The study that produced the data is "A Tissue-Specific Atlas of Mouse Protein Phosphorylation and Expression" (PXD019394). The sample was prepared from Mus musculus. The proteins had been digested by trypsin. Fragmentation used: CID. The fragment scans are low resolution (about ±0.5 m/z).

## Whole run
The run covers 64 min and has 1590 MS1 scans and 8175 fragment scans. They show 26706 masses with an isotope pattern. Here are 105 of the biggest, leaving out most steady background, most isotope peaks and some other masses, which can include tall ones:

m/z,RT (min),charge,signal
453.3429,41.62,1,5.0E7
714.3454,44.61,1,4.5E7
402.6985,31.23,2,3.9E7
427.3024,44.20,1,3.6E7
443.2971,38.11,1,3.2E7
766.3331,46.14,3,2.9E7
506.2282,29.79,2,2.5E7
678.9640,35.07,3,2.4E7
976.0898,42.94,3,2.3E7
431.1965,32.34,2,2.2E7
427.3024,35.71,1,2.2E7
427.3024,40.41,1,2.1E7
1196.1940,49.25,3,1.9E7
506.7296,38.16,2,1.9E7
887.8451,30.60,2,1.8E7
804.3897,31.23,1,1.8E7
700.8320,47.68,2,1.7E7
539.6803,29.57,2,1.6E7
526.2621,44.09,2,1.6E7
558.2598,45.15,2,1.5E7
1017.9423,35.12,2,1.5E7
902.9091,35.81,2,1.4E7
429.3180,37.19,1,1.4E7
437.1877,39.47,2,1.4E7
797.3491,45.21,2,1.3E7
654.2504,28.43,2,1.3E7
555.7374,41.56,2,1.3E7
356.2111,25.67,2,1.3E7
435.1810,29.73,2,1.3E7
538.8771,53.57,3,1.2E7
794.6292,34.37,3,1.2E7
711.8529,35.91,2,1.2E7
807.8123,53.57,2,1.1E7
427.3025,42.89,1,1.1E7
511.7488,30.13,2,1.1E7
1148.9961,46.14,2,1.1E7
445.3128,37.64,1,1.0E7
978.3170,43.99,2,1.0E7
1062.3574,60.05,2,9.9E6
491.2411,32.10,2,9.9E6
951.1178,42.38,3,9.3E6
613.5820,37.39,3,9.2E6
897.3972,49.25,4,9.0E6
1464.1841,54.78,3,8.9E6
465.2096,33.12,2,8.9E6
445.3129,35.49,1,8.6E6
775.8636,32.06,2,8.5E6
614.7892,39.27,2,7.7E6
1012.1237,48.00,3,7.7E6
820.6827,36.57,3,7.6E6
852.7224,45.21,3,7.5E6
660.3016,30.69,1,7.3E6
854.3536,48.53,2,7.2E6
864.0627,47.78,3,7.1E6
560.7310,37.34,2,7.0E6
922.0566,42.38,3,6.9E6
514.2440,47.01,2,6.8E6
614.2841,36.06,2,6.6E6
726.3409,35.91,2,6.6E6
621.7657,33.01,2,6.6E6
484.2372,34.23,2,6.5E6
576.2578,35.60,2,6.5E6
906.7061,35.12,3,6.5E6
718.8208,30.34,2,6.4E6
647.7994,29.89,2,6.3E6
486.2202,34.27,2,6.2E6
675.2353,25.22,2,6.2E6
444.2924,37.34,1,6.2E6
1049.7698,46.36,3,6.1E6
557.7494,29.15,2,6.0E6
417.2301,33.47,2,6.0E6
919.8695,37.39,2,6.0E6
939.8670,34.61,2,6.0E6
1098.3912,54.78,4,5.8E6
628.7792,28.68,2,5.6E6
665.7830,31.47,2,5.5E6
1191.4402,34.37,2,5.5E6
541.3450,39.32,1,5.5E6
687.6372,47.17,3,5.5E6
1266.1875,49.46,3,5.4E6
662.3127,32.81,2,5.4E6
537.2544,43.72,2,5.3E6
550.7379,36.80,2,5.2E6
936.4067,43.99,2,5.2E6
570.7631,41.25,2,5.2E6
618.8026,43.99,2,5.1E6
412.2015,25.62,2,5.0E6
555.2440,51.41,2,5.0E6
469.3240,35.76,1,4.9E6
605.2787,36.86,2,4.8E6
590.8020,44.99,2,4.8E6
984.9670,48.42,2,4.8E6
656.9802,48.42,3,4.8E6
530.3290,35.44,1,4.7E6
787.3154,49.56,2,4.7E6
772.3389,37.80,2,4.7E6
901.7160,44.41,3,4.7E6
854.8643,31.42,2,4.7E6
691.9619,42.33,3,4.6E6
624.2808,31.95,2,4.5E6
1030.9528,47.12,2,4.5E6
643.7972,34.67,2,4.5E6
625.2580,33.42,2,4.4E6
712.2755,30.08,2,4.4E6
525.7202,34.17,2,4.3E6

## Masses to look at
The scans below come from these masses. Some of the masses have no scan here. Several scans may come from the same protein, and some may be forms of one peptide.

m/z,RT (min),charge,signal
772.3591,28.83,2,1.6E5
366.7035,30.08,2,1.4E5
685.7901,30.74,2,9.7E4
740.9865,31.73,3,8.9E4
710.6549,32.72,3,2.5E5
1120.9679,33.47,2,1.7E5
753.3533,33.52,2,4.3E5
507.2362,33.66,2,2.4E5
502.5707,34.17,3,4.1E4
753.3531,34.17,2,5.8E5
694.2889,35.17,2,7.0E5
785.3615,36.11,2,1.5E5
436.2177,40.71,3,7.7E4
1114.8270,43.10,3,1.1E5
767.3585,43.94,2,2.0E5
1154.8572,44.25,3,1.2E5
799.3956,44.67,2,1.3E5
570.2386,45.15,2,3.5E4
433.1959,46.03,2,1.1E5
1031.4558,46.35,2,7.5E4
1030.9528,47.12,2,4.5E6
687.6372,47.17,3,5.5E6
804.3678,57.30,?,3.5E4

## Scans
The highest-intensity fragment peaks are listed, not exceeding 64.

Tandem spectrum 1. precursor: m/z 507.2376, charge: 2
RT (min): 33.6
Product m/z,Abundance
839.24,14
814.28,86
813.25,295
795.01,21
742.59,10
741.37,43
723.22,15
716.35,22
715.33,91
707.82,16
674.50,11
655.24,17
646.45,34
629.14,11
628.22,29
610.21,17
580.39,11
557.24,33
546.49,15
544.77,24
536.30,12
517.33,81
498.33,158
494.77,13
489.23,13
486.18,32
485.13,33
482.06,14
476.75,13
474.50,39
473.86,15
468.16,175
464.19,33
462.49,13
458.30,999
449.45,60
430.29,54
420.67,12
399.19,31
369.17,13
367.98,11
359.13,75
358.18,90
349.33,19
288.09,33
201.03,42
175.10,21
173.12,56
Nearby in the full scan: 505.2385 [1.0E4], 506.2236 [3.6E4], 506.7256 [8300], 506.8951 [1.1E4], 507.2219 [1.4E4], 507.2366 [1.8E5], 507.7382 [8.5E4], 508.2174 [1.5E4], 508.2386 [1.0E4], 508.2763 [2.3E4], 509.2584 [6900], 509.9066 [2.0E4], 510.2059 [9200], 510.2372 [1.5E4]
Hits:
  SLS(+79.97)ESAALR - 0.99
Peaks accounted for: {"173.12": "a(2)", "175.10": "y(1)", "201.03": "b(2)", "288.09": "y(2)", "358.18": "y(7)-H3PO4^2", "359.13": "y(3)", "399.19": "b(4)-H3PO4", "430.29": "y(4)", "458.30": "p-H3PO4^2", "486.18": "b(5)-H3PO4", "498.33": "p-H2O^2", "517.33": "y(5)", "557.24": "b(6)-H3PO4", "715.33": "y(7)-H3PO4", "716.35": "y(7)-H3PO4 M+1", "741.37": "b(8)-H3PO4", "813.25": "y(7)", "814.28": "y(7) M+1"}

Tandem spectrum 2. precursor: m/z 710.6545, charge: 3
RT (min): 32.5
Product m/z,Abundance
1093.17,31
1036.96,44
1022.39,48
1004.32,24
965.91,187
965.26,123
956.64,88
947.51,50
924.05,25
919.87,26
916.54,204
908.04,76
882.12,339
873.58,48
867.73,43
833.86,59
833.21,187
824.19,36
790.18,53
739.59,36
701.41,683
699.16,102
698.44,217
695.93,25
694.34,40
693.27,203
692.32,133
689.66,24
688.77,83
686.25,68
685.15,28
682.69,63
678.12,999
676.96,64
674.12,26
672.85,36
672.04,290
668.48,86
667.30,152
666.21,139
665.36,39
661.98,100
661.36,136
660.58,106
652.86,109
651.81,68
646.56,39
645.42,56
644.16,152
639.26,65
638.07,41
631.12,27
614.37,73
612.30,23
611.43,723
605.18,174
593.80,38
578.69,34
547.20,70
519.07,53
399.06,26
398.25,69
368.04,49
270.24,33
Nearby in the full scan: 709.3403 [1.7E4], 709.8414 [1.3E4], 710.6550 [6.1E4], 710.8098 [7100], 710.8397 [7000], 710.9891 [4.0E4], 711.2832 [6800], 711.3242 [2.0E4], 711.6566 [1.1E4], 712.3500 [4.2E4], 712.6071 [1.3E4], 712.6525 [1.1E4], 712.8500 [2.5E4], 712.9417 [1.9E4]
Hits:
  TVS(+79.97)PSTIRDGPSSAPAT(+79.97)PTK - 0.45
  TVS(+79.97)PSTIRDGPSS(+79.97)APATPTK - 0.25
  TVS(+79.97)PSTIRDGPS(+79.97)SAPATPTK - 0.15
  TVS(+79.97)PSTIRDGPSSAPATPT(+79.97)K - 0.10
Peaks accounted for, taking the likeliest candidate: {"270.24": "b(3)-H3PO4", "368.04": "b(3)", "605.18": "y(12)^2", "611.43": "y(18)-H3PO4^3", "644.16": "y(18)^3", "667.30": "y(7)-H3PO4", "668.48": "y(7)-H3PO4 M+1", "678.12": "p-H3PO4^3", "739.59": "y(14)^2", "833.21": "y(17)-H3PO4^2 or y(16)^2", "882.12": "y(17)^2", "916.54": "y(18)-H3PO4^2", "956.64": "y(18)-H2O^2", "965.26": "y(18)^2"}

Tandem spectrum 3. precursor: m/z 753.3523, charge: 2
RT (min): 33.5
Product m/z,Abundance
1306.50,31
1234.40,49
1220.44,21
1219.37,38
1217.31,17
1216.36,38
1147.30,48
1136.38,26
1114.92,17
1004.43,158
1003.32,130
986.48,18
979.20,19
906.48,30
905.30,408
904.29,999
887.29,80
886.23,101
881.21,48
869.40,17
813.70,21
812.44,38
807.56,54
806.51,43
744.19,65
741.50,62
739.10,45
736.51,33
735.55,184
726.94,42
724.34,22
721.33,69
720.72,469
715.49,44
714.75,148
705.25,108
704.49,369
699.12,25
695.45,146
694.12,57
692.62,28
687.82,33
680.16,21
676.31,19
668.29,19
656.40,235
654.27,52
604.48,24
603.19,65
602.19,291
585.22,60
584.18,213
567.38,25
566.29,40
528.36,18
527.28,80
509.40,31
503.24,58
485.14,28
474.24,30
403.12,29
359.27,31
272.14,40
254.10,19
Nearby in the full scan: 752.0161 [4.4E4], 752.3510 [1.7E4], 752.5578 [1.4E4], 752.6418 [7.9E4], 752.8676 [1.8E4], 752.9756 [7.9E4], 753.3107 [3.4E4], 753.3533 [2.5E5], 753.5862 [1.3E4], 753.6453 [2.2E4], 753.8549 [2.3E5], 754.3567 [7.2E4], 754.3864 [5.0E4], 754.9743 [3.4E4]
Hits:
  AQSSEVPLS(+79.97)PASPR - 0.99
Peaks accounted for: {"254.10": "y(2)-H2O", "272.14": "y(2)", "359.27": "y(3)", "485.14": "b(5)-H2O", "503.24": "b(5)", "527.28": "y(5)", "528.36": "y(5) M+1", "584.18": "b(6)-H2O", "602.19": "b(6)", "603.19": "b(6) M+1", "694.12": "y(6)", "699.12": "b(7)", "704.49": "p-H3PO4^2", "806.51": "y(8)-H3PO4", "812.44": "b(8)", "881.21": "b(9)-H3PO4", "886.23": "y(8)-H2O", "904.29": "y(8)", "905.30": "y(8) M+1", "1003.32": "y(9)", "1136.38": "b(12)-H3PO4", "1147.30": "b(11)", "1216.36": "b(12)-H2O", "1219.37": "y(11)", "1220.44": "y(11) M+1", "1234.40": "b(12)", "1306.50": "y(12)"}

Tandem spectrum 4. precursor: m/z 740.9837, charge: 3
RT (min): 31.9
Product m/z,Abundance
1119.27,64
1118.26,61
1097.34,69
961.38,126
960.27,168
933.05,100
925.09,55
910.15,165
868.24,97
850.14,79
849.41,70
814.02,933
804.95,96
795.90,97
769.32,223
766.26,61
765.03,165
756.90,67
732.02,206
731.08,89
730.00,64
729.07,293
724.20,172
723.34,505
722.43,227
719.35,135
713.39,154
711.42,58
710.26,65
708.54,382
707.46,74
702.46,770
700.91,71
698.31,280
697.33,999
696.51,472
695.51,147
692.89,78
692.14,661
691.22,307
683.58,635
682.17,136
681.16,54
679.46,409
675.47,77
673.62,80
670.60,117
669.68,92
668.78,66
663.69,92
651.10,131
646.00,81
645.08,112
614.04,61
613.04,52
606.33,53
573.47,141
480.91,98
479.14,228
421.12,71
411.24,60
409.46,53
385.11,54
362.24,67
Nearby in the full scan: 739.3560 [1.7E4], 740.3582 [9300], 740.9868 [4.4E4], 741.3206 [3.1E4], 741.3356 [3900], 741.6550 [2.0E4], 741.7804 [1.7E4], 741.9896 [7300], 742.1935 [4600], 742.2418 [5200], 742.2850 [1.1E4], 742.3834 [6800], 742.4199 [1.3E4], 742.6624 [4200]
Hits:
  DGPSS(+79.97)APATPTKAPYS(+79.97)PTTSK - 0.35
  DGPS(+79.97)SAPATPTKAPYS(+79.97)PTTSK - 0.20
  DGPSS(+79.97)APATPTKAPYSPTTS(+79.97)K - 0.15
  DGPS(+79.97)SAPATPTKAPYSPTTS(+79.97)K - 0.05
Peaks accounted for, taking the likeliest candidate: {"679.46": "y(12)^2", "681.16": "y(13)-H3PO4^2", "692.14": "b(7)", "708.54": "p-H3PO4^3", "795.90": "b(16)-H3PO4^2", "804.95": "y(15)-H2O^2", "814.02": "y(15)^2", "849.41": "y(16)^2", "933.05": "y(17)^2", "960.27": "y(8)"}

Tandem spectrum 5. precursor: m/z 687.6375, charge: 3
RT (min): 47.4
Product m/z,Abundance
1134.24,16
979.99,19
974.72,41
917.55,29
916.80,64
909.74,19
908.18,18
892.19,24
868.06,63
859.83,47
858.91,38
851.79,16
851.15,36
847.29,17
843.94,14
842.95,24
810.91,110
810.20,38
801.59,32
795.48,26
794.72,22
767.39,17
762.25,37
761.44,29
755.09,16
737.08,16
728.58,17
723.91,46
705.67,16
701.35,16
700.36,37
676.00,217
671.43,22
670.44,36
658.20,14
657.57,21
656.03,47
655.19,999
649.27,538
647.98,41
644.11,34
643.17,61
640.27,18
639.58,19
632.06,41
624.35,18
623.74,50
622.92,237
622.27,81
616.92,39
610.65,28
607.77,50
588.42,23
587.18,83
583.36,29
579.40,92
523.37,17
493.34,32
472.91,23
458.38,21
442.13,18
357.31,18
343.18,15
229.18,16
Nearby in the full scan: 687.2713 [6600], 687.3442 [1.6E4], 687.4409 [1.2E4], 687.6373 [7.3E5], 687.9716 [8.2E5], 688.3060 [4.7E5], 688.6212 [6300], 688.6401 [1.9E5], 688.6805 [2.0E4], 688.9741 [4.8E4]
Hits:
  LDNVS(+79.97)HTPSS(+79.97)YIETLPK - 0.30
  LDNVS(+79.97)HTPS(+79.97)SYIETLPK - 0.20
  LDNVSHT(+79.97)PSS(+79.97)YIETLPK - 0.10
  LDNVSHT(+79.97)PS(+79.97)SYIETLPK - 0.10
Peaks accounted for, taking the likeliest candidate: {"458.38": "y(4)", "472.91": "b(8)^2", "587.18": "y(5)", "607.77": "y(10)^2", "649.27": "y(11)-H2O^2", "655.19": "p-H3PO4^3", "700.36": "y(6)", "701.35": "y(6) M+1", "761.44": "y(13)-H3PO4^2", "859.83": "y(14)^2", "868.06": "y(15)-H3PO4^2"}

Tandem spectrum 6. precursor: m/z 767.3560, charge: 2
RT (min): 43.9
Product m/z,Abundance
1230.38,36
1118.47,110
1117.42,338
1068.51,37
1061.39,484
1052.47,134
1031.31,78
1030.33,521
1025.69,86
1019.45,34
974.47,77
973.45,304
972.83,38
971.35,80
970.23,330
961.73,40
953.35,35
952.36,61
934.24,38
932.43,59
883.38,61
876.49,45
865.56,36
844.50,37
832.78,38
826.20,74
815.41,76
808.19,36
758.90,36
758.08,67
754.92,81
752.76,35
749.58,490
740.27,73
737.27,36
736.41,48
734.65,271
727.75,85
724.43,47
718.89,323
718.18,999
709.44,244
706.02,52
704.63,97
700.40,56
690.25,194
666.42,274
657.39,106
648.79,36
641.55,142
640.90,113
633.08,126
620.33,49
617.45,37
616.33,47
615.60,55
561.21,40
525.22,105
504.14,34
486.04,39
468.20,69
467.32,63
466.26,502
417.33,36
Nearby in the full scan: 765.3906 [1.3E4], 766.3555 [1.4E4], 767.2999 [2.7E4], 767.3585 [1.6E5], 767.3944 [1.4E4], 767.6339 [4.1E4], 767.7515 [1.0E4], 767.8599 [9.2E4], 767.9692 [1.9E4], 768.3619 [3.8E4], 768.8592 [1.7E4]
Hits:
  TTTLSGPWGS(+79.97)PPPR - 0.98
Peaks accounted for: {"417.33": "b(4)", "466.26": "y(4)", "467.32": "y(4) M+1", "504.14": "b(5)", "561.21": "b(6)", "633.08": "y(5)", "657.39": "y(12)-H2O^2", "666.42": "y(12)^2", "690.25": "y(6)", "718.18": "p-H3PO4^2", "844.50": "b(8)", "883.38": "b(9)-H2O", "932.43": "y(9)-H3PO4", "973.45": "y(8)", "974.47": "y(8) M+1", "1019.45": "y(10)-H3PO4", "1030.33": "y(9)", "1031.31": "y(9) M+1", "1068.51": "b(10)", "1117.42": "y(10)", "1118.47": "y(10) M+1"}

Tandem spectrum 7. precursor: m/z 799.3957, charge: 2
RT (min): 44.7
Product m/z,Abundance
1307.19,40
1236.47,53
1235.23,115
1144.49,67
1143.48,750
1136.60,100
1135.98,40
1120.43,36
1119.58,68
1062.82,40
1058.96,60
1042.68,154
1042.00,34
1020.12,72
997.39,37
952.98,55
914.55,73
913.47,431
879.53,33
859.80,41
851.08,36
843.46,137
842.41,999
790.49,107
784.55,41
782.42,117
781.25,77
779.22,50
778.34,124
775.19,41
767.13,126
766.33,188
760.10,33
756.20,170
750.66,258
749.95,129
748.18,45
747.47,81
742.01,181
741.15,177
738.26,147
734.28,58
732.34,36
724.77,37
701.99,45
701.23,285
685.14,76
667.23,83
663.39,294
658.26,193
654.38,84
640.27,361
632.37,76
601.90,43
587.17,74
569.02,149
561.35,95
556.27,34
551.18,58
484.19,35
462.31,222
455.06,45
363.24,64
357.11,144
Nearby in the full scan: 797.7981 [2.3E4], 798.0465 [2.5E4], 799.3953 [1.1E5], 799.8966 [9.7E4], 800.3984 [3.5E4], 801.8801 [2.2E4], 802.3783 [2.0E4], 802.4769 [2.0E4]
Hits:
  SS(+79.97)TVTEAPIAVVTSR - 0.45
  S(+79.97)STVTEAPIAVVTSR - 0.30
  SST(+79.97)VTEAPIAVVTSR - 0.25
Peaks accounted for, taking the likeliest candidate: {"357.11": "b(4)-H3PO4", "363.24": "y(3)", "455.06": "b(4)", "462.31": "y(4)", "556.27": "b(5)", "561.35": "y(5)", "587.17": "b(6)-H3PO4", "632.37": "y(6)", "658.26": "b(7)-H3PO4", "667.23": "b(6)-H2O", "685.14": "b(6)", "738.26": "b(7)-H2O", "750.66": "p-H3PO4^2", "756.20": "b(7)", "790.49": "p-H2O^2", "842.41": "y(8)", "843.46": "y(8) M+1", "913.47": "y(9)", "914.55": "y(9) M+1", "1042.68": "y(10)", "1136.60": "b(11)", "1143.48": "y(11)", "1144.49": "y(11) M+1"}

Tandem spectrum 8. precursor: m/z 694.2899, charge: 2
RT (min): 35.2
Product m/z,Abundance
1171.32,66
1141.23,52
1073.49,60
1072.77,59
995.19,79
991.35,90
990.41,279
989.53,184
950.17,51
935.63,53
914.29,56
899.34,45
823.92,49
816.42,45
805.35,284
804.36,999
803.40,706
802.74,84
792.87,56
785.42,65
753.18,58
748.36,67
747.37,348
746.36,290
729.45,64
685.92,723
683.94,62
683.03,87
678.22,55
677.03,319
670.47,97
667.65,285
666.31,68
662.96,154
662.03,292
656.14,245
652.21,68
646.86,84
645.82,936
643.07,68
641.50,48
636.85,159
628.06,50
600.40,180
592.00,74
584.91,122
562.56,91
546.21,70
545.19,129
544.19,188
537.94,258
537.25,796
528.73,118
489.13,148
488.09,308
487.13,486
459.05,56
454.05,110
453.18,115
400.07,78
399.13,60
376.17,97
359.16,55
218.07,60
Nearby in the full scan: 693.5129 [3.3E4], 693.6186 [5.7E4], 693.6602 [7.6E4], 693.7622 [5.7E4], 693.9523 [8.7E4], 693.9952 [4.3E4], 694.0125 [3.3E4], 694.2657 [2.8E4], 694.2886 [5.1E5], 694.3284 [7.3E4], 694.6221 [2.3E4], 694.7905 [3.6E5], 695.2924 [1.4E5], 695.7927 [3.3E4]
Hits:
  GC(+57.02)T(+79.97)WGPSSVQTK - 0.99
Peaks accounted for: {"218.07": "b(2)", "359.16": "y(3)-NH3", "376.17": "y(3)", "399.13": "b(3)", "487.13": "b(4)-H3PO4", "537.25": "y(10)-H3PO4^2", "544.19": "b(5)-H3PO4", "584.91": "b(4)", "729.45": "y(7)-NH3", "746.36": "y(7)", "785.42": "y(8)-H2O", "803.40": "y(8)", "914.29": "b(9)-H3PO4", "989.53": "y(9)"}

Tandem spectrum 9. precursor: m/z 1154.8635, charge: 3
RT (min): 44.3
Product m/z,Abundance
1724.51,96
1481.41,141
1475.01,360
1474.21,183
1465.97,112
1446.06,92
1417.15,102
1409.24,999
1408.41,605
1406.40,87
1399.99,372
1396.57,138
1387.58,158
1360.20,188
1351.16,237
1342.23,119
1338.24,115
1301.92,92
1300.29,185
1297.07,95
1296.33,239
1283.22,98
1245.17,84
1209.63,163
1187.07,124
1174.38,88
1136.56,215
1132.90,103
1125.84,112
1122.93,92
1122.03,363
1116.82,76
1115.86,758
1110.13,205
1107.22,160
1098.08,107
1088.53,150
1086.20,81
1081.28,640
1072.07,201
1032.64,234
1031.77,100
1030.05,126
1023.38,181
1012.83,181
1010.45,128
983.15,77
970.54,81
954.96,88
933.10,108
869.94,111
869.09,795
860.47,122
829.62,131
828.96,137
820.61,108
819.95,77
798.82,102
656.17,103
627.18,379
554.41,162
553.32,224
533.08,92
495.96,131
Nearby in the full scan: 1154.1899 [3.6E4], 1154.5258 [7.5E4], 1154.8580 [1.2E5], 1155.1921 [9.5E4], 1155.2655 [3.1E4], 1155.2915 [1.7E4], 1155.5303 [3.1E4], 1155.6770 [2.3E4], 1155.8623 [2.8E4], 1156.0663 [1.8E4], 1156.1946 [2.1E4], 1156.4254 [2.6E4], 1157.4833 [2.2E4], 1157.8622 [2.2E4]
Hits:
  EQAGQMPETAAGEPTPEPPRTS(+79.97)S(+79.97)PTSLPPLAR with an M+2 precursor - 0.35
  EQAGQMPETAAGEPTPEPPRTSS(+79.97)PTS(+79.97)LPPLAR with an M+2 precursor - 0.15
  EQAGQMPETAAGEPTPEPPRTS(+79.97)SPTS(+79.97)LPPLAR with an M+2 precursor - 0.15
  EQAGQMPETAAGEPTPEPPRT(+79.97)SS(+79.97)PTSLPPLAR with an M+2 precursor - 0.05
Peaks accounted for, taking the likeliest candidate: {"553.32": "y(5)", "627.18": "b(6)-H2O", "798.82": "b(16)^2", "819.95": "y(15)-H3PO4^2", "869.09": "y(15)^2", "983.15": "y(27)^3", "1032.64": "y(18)^2", "1081.28": "y(19)^2", "1088.53": "b(21)^2", "1122.03": "p-H3PO4^3", "1174.38": "y(21)^2", "1209.63": "y(22)^2", "1245.17": "y(23)^2", "1360.20": "y(25)^2", "1408.41": "y(26)^2", "1474.21": "y(27)^2"}

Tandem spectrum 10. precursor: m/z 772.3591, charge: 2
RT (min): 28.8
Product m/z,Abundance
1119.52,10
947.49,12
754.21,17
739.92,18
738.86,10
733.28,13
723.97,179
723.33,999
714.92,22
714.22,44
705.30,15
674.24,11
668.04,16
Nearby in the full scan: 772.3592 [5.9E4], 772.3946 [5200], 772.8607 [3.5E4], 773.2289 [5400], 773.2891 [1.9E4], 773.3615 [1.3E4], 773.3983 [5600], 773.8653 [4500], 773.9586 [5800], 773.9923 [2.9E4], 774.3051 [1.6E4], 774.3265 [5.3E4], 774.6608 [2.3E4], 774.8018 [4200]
Hits:
  (+42.01)-S(+79.97)SKTASTNSIAQAR - 0.40
  (+42.01)-SS(+79.97)KTASTNSIAQAR - 0.15
Peaks accounted for, taking the likeliest candidate: {"723.33": "p-H3PO4^2"}

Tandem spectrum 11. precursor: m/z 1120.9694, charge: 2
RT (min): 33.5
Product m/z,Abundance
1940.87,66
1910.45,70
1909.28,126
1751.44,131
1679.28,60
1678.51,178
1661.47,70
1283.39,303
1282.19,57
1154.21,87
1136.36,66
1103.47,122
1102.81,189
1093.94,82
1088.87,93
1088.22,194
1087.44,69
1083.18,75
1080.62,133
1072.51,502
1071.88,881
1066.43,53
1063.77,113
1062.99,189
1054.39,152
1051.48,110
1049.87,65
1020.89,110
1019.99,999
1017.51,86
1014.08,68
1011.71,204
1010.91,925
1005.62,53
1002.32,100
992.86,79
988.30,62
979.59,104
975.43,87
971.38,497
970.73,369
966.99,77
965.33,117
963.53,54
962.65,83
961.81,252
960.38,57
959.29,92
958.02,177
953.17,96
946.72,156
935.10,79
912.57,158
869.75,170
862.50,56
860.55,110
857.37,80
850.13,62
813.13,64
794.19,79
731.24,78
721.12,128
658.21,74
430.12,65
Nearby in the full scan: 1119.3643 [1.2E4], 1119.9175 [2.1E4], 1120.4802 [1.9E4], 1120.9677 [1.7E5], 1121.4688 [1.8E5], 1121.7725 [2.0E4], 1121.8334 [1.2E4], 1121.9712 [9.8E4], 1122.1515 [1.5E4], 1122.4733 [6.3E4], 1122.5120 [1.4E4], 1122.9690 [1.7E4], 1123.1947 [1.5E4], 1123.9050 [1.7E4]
Hits:
  VSDC(+57.02)TPAVEKPVSDADAS(+79.97)EPS - 0.45
  VSDC(+57.02)TPAVEKPVS(+79.97)DADASEPS - 0.45
Peaks accounted for, taking the likeliest candidate: {"658.21": "y(7)-H3PO4", "731.24": "b(7)", "813.13": "b(8)-NH3", "958.02": "y(9)", "959.29": "b(9) or y(10)-H3PO4", "971.38": "b(19)-H3PO4^2", "1010.91": "b(19)-H2O^2", "1071.88": "p-H3PO4^2", "1087.44": "b(10)", "1136.36": "y(11)-H2O", "1154.21": "y(11)", "1282.19": "y(12)", "1283.39": "b(12)", "1661.47": "y(16)-NH3", "1678.51": "y(16)", "1940.87": "b(19)-H3PO4"}

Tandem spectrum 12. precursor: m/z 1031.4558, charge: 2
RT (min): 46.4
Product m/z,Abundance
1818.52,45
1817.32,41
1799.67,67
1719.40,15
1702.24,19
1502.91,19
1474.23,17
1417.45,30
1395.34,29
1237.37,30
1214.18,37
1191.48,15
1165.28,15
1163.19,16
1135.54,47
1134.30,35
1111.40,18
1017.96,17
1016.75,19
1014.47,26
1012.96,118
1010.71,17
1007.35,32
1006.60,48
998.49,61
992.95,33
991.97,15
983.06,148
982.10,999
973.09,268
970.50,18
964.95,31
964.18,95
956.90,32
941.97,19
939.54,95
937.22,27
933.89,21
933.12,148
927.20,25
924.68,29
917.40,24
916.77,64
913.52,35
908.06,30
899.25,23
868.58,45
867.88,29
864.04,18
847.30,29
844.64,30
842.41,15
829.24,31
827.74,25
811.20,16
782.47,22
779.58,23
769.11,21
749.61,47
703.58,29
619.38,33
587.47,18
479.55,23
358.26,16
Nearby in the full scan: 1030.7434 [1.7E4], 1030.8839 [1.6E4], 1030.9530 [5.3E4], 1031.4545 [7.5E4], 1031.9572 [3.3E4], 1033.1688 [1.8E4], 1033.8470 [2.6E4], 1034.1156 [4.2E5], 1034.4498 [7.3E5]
Hits:
  LDNVSHT(+79.97)PS(+79.97)SYIETLPK with an M+1 precursor - 0.25
  LDNVS(+79.97)HTPS(+79.97)SYIETLPK with an M+1 precursor - 0.10
  LDNVSHT(+79.97)PSS(+79.97)YIETLPK with an M+1 precursor - 0.10
  LDNVS(+79.97)HT(+79.97)PSSYIETLPK with an M+1 precursor - 0.10
Peaks accounted for, taking the likeliest candidate: {"829.24": "b(7)-H2O", "847.30": "b(7)", "867.88": "y(15)-H3PO4^2", "982.10": "p-H3PO4^2", "1111.40": "b(9)", "1799.67": "b(15)-H2O"}

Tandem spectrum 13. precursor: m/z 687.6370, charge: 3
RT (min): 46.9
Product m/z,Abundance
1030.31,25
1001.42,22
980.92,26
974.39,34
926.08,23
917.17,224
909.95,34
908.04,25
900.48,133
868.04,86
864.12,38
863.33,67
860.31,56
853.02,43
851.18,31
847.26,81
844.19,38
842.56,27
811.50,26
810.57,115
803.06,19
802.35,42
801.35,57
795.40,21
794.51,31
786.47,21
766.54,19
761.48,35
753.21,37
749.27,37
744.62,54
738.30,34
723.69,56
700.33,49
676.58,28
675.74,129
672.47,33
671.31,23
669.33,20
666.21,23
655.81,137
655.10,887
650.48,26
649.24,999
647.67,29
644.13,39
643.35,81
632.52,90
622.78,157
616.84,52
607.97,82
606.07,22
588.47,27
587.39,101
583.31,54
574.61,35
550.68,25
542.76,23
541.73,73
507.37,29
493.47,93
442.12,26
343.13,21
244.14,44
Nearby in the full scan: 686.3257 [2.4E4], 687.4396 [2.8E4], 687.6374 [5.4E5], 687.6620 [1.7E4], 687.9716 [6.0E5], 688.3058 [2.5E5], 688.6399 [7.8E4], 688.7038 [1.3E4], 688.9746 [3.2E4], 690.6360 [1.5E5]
Hits:
  LDNVSHT(+79.97)PS(+79.97)SYIETLPK - 0.45
  LDNVSHT(+79.97)PSS(+79.97)YIETLPK - 0.35
  LDNVS(+79.97)HTPS(+79.97)SYIETLPK - 0.05
  LDNVS(+79.97)HTPSS(+79.97)YIETLPK - 0.05
Peaks accounted for, taking the likeliest candidate: {"244.14": "y(2)", "343.13": "b(3)", "442.12": "b(4)", "507.37": "b(9)-H3PO4^2", "587.39": "y(5)", "588.47": "y(5) M+1", "607.97": "y(10)^2", "632.52": "b(11)-H3PO4^2", "649.24": "b(6)-NH3 or y(11)-H3PO4^2", "655.10": "p-H3PO4^3", "666.21": "b(6)", "700.33": "y(6)", "749.27": "b(7)-H3PO4", "753.21": "b(13)-H3PO4^2", "761.48": "y(13)-H3PO4^2", "810.57": "y(13)^2", "847.26": "b(7)", "863.33": "y(7)", "868.04": "y(15)-H3PO4^2", "900.48": "b(15)-H2O^2", "917.17": "y(15)^2", "974.39": "y(16)^2"}

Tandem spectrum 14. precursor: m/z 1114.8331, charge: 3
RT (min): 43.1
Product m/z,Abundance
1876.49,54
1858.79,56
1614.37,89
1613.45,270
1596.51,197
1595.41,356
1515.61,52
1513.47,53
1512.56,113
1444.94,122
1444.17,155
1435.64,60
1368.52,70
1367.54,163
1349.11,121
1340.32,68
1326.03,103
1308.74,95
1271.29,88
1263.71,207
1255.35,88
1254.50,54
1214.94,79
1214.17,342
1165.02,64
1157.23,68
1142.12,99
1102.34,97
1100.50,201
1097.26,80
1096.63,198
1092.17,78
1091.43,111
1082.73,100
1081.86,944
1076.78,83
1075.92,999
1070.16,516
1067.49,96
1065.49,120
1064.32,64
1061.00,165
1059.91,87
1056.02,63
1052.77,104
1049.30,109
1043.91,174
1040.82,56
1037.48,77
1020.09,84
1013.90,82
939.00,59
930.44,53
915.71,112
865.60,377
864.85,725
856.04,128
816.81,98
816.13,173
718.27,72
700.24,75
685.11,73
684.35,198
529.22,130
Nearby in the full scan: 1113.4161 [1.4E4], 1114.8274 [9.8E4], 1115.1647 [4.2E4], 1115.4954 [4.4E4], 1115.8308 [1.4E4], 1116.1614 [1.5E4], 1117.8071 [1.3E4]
Hits:
  ADTS(+79.97)PTYVRAPSGETPPS(+79.97)PPLEEEGSPGLSR with an M+1 precursor - 0.75
  ADT(+79.97)SPTYVRAPSGETPPS(+79.97)PPLEEEGSPGLSR with an M+1 precursor - 0.10
Peaks accounted for, taking the likeliest candidate: {"529.22": "y(5)", "684.35": "y(13)^2", "718.27": "b(7)-H3PO4", "816.81": "y(15)^2", "856.04": "b(16)^2 or y(16)-H2O^2", "864.85": "y(16)^2", "915.71": "y(17)^2", "939.00": "b(18)-H3PO4^2", "1075.92": "b(20)-H2O^2", "1081.86": "p-H3PO4^3", "1100.50": "y(21)^2", "1157.23": "b(22)-H3PO4^2", "1165.02": "y(23)-H3PO4^2", "1214.17": "y(23)^2", "1254.50": "y(24)-H2O^2", "1263.71": "y(24)^2", "1326.03": "b(24)-H2O^2", "1367.54": "y(13)", "1368.52": "y(13) M+1", "1444.17": "y(27)^2", "1512.56": "b(14)", "1513.47": "b(14) M+1", "1515.61": "b(15)-H3PO4", "1613.45": "b(15)", "1614.37": "b(15) M+1"}

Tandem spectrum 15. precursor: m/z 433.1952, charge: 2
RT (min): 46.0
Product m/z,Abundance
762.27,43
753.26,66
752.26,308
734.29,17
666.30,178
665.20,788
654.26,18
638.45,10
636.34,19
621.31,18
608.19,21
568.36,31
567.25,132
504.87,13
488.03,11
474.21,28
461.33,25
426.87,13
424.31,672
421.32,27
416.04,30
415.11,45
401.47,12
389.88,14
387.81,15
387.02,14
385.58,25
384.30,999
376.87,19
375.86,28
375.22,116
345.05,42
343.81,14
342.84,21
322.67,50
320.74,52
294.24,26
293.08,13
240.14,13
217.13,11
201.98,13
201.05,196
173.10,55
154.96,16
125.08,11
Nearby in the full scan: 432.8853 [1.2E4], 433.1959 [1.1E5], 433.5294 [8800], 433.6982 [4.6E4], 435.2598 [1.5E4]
Hits:
  LSGFS(+79.97)FK - 0.95
Peaks accounted for: {"173.10": "a(2)", "201.05": "b(2)", "294.24": "y(2)", "384.30": "p-H3PO4^2", "424.31": "p-H2O^2", "461.33": "y(3)", "474.21": "b(5)-H3PO4", "567.25": "y(5)-H3PO4", "568.36": "y(5)-H3PO4 M+1", "608.19": "y(4)", "621.31": "b(6)-H3PO4", "654.26": "y(6)-H3PO4", "665.20": "y(5)", "666.30": "y(5) M+1", "752.26": "y(6)", "753.26": "y(6) M+1"}

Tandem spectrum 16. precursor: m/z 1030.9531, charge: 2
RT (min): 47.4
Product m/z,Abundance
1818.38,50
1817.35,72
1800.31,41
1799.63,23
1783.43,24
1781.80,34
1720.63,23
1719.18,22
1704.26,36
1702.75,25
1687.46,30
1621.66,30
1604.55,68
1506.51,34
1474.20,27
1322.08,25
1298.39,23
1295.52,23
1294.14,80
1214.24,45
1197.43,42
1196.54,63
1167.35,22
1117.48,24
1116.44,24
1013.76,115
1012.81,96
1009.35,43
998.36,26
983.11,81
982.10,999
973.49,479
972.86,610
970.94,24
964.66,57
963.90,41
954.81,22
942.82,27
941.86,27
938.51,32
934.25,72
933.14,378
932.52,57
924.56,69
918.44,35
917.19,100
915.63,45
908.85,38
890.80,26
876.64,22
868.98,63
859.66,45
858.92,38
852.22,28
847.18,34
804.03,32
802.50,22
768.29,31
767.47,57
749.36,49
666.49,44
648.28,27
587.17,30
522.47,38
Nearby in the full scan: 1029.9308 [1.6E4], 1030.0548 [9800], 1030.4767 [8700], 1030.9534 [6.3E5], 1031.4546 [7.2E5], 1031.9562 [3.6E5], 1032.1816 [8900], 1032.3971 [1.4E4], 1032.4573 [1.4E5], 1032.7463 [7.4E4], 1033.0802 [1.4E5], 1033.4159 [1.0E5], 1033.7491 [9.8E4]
Hits:
  LDNVSHT(+79.97)PSS(+79.97)YIETLPK - 0.45
  LDNVSHT(+79.97)PS(+79.97)SYIETLPK - 0.30
  LDNVS(+79.97)HTPSS(+79.97)YIETLPK - 0.10
  LDNVS(+79.97)HTPS(+79.97)SYIETLPK - 0.05
Peaks accounted for, taking the likeliest candidate: {"587.17": "y(5)", "847.18": "b(7)", "859.66": "y(14)^2", "917.19": "y(15)^2", "933.14": "b(9)-H3PO4", "934.25": "b(9)-H3PO4 M+1", "982.10": "p-H3PO4^2", "1116.44": "y(10)-H3PO4", "1214.24": "y(10)", "1474.20": "b(12)", "1687.46": "b(14)-NH3", "1704.26": "b(14)", "1799.63": "b(15)-H2O", "1817.35": "b(15)", "1818.38": "b(15) M+1"}

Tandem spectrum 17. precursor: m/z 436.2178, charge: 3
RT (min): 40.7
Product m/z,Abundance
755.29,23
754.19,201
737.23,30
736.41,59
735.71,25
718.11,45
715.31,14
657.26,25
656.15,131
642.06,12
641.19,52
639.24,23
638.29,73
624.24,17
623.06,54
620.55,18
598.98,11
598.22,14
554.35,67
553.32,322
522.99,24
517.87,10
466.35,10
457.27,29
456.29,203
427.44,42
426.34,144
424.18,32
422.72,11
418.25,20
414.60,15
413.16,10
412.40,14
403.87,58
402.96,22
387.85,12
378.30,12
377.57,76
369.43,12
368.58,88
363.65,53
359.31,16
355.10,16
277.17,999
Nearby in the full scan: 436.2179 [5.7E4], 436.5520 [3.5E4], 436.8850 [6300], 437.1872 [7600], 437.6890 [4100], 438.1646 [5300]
Hits:
  TSS(+79.97)PTSLPPLAR - 0.60
  TS(+79.97)SPTSLPPLAR - 0.25
  T(+79.97)SSPTSLPPLAR - 0.10
Peaks accounted for, taking the likeliest candidate: {"277.17": "y(5)^2", "426.34": "b(8)^2", "456.29": "y(4)", "457.27": "y(4) M+1", "553.32": "y(5)", "641.19": "b(6)", "642.06": "b(6) M+1", "754.19": "b(7)", "755.29": "b(7) M+1"}

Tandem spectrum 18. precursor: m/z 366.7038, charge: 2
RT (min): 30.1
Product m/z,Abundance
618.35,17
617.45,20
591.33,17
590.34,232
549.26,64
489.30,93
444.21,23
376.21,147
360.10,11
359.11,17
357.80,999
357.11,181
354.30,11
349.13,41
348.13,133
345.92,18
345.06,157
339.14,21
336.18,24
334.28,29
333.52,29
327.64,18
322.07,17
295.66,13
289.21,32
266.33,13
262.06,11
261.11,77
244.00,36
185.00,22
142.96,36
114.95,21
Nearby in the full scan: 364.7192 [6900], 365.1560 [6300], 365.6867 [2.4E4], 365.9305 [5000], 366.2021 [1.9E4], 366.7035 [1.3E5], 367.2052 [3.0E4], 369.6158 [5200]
Hits:
  AATNISR - 0.45
Peaks accounted for: {"114.95": "a(2)", "142.96": "b(2)", "357.11": "y(3)-H2O", "357.80": "p-H2O^2", "489.30": "y(4)", "590.34": "y(5)", "591.33": "y(5) M+1"}

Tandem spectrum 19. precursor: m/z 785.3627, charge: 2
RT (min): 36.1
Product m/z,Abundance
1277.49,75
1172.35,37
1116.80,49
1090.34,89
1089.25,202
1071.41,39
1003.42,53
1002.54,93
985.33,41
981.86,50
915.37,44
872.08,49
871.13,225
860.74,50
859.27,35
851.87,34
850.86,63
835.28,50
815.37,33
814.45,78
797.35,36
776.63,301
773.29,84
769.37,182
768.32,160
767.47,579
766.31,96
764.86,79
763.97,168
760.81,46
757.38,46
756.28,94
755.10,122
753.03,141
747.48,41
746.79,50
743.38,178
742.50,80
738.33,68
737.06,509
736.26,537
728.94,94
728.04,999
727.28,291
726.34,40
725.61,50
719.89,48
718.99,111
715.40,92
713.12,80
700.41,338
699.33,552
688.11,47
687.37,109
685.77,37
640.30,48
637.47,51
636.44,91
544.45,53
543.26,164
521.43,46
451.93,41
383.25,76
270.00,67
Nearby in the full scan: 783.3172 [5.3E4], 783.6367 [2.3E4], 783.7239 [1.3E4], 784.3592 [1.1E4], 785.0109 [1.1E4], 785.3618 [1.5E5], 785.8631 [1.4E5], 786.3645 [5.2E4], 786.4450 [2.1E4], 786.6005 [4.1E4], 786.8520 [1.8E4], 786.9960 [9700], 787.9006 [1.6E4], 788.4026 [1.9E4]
Hits:
  ISS(+79.97)ISSTDPGQLER - 0.75
  IS(+79.97)SISSTDPGQLER - 0.15
Peaks accounted for, taking the likeliest candidate: {"270.00": "b(3)-H3PO4", "383.25": "b(4)-H3PO4", "636.44": "y(12)-H3PO4^2", "699.33": "y(6)", "736.26": "p-H3PO4^2", "738.33": "b(7)-H2O", "773.29": "b(8)-H3PO4", "776.63": "p-H2O^2", "797.35": "y(7)-NH3", "814.45": "y(7)", "815.37": "y(7) M+1", "871.13": "b(8)", "872.08": "b(8) M+1", "915.37": "y(8)", "985.33": "y(9)-NH3", "1002.54": "y(9)", "1003.42": "y(9) M+1", "1071.41": "y(10)-H2O", "1089.25": "y(10)", "1090.34": "y(10) M+1"}

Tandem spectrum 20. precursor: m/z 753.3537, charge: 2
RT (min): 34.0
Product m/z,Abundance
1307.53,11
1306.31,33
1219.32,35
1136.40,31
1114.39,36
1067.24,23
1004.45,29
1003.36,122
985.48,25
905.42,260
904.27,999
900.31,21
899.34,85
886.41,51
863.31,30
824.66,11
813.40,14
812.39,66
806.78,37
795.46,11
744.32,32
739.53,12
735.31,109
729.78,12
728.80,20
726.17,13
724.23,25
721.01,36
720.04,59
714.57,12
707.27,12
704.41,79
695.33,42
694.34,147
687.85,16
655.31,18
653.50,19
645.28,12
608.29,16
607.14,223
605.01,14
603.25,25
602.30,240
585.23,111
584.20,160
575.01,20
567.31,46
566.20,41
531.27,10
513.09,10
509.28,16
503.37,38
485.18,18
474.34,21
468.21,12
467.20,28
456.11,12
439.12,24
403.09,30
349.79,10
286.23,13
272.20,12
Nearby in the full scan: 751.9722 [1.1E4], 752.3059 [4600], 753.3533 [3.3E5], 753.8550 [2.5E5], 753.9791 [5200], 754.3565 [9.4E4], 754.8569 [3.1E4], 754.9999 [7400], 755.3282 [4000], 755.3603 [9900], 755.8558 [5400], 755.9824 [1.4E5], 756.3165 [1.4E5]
The same precursor as scan 3. A modification may sit on another residue here, which would move the fragments between the two sites. The peaks in common include that scan's b(6), b(8), y(6), y(8), y(9), y(11) and y(12).
Hits:
  AQSSEVPLSPAS(+79.97)PR - 0.99
Peaks accounted for: {"439.12": "y(3)", "509.28": "y(5)-H3PO4", "584.20": "b(6)-H2O", "602.30": "b(6)", "603.25": "b(6) M+1", "607.14": "y(5)", "608.29": "y(5) M+1", "694.34": "y(6)", "695.33": "y(6) M+1", "744.32": "p-H2O^2", "812.39": "b(8)", "813.40": "b(8) M+1", "886.41": "y(8)-H2O", "899.34": "b(9)", "900.31": "b(9) M+1", "904.27": "y(8)", "985.48": "y(9)-H2O", "1003.36": "y(9)", "1004.45": "y(9) M+1", "1067.24": "b(11)", "1114.39": "y(10)-H2O", "1136.40": "b(12)-H3PO4", "1219.32": "y(11)", "1306.31": "y(12)"}

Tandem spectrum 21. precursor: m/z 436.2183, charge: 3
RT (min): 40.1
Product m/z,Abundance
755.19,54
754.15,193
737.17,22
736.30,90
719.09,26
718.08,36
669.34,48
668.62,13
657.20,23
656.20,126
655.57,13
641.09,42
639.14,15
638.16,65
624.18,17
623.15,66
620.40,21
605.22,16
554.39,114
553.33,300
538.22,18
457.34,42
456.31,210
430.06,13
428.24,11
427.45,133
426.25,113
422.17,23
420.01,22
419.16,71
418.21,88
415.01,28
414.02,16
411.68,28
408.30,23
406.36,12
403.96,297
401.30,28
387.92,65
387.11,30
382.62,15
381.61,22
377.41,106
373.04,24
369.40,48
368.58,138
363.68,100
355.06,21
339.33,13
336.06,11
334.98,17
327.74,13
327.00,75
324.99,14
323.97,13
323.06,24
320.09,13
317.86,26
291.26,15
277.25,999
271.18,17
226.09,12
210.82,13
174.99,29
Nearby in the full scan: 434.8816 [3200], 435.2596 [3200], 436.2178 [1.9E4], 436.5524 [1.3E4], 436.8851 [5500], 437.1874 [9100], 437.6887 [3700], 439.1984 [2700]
Hits:
  TSS(+79.97)PTSLPPLAR - 0.55
  TS(+79.97)SPTSLPPLAR - 0.25
  T(+79.97)SSPTSLPPLAR - 0.10
Peaks accounted for, taking the likeliest candidate: {"174.99": "y(1)", "277.25": "y(5)^2", "355.06": "b(4)-H3PO4", "377.41": "y(7)^2 or b(8)-H3PO4^2", "403.96": "p-H3PO4^3", "456.31": "y(4)", "457.34": "y(4) M+1", "553.33": "y(5)", "554.39": "y(5) M+1", "623.15": "b(6)-H2O", "624.18": "b(6)-H2O M+1", "641.09": "b(6)", "656.20": "b(7)-H3PO4", "657.20": "b(7)-H3PO4 M+1", "736.30": "b(7)-H2O or y(7)-NH3", "754.15": "b(7)", "755.19": "b(7) M+1"}

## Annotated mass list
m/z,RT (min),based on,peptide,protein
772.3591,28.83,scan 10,(+42.01)-S(+79.97)SKTASTNSIAQAR (only a guess),"Gng12, if the peptide is right"
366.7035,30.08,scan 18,AATNISR (only a guess),"Wnk3, if the peptide is right"
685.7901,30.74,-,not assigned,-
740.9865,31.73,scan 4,DGPSS(+79.97)APATPTKAPYS(+79.97)PTTSK (only a guess),"Vcpip1, if the peptide is right"
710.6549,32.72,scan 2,TVS(+79.97)PSTIRDGPSSAPAT(+79.97)PTK (site uncertain),Vcpip1
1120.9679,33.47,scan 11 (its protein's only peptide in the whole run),VSDC(+57.02)TPAVEKPVSDADAS(+79.97)EPS (site uncertain),Gorasp2 (rests on one peptide)
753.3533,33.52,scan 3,AQSSEVPLS(+79.97)PASPR,Wnk3
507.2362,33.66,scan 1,SLS(+79.97)ESAALR,Rgs12
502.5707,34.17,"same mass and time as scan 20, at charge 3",AQSSEVPLSPAS(+79.97)PR,Wnk3
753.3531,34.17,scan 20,AQSSEVPLSPAS(+79.97)PR,Wnk3
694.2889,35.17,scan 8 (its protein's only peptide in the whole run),GC(+57.02)T(+79.97)WGPSSVQTK,Map3k21 (rests on one peptide)
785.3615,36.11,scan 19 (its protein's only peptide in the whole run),ISS(+79.97)ISSTDPGQLER (site uncertain),RIKEN cDNA A930007A09 gene (A0A668KM50) (rests on one peptide)
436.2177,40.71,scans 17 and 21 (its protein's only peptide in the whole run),TSS(+79.97)PTSLPPLAR (site uncertain),Eif4g3 (rests on one peptide)
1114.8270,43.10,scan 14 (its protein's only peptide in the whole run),ADTS(+79.97)PTYVRAPSGETPPS(+79.97)PPLEEEGSPGLSR with an M+1 precursor (site uncertain),Znf219 (rests on one peptide)
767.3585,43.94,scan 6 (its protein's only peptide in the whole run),TTTLSGPWGS(+79.97)PPPR,Ggn (rests on one peptide)
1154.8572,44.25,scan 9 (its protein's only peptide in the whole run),EQAGQMPETAAGEPTPEPPRTS(+79.97)S(+79.97)PTSLPPLAR with an M+2 precursor (only a guess),"Eif4g3, if the peptide is right (rests on one peptide)"
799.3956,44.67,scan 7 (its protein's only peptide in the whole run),SS(+79.97)TVTEAPIAVVTSR (site uncertain),Nek9 (rests on one peptide)
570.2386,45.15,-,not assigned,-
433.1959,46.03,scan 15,LSGFS(+79.97)FK,Marcks
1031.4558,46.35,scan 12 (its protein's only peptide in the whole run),LDNVSHT(+79.97)PS(+79.97)SYIETLPK with an M+1 precursor (only a guess),"Nap1l4, if the peptide is right (rests on one peptide)"
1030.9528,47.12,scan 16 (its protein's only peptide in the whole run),LDNVSHT(+79.97)PSS(+79.97)YIETLPK (site uncertain),Nap1l4 (rests on one peptide)
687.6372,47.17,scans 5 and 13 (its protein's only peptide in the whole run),LDNVSHT(+79.97)PS(+79.97)SYIETLPK (site uncertain),Nap1l4 (rests on one peptide)
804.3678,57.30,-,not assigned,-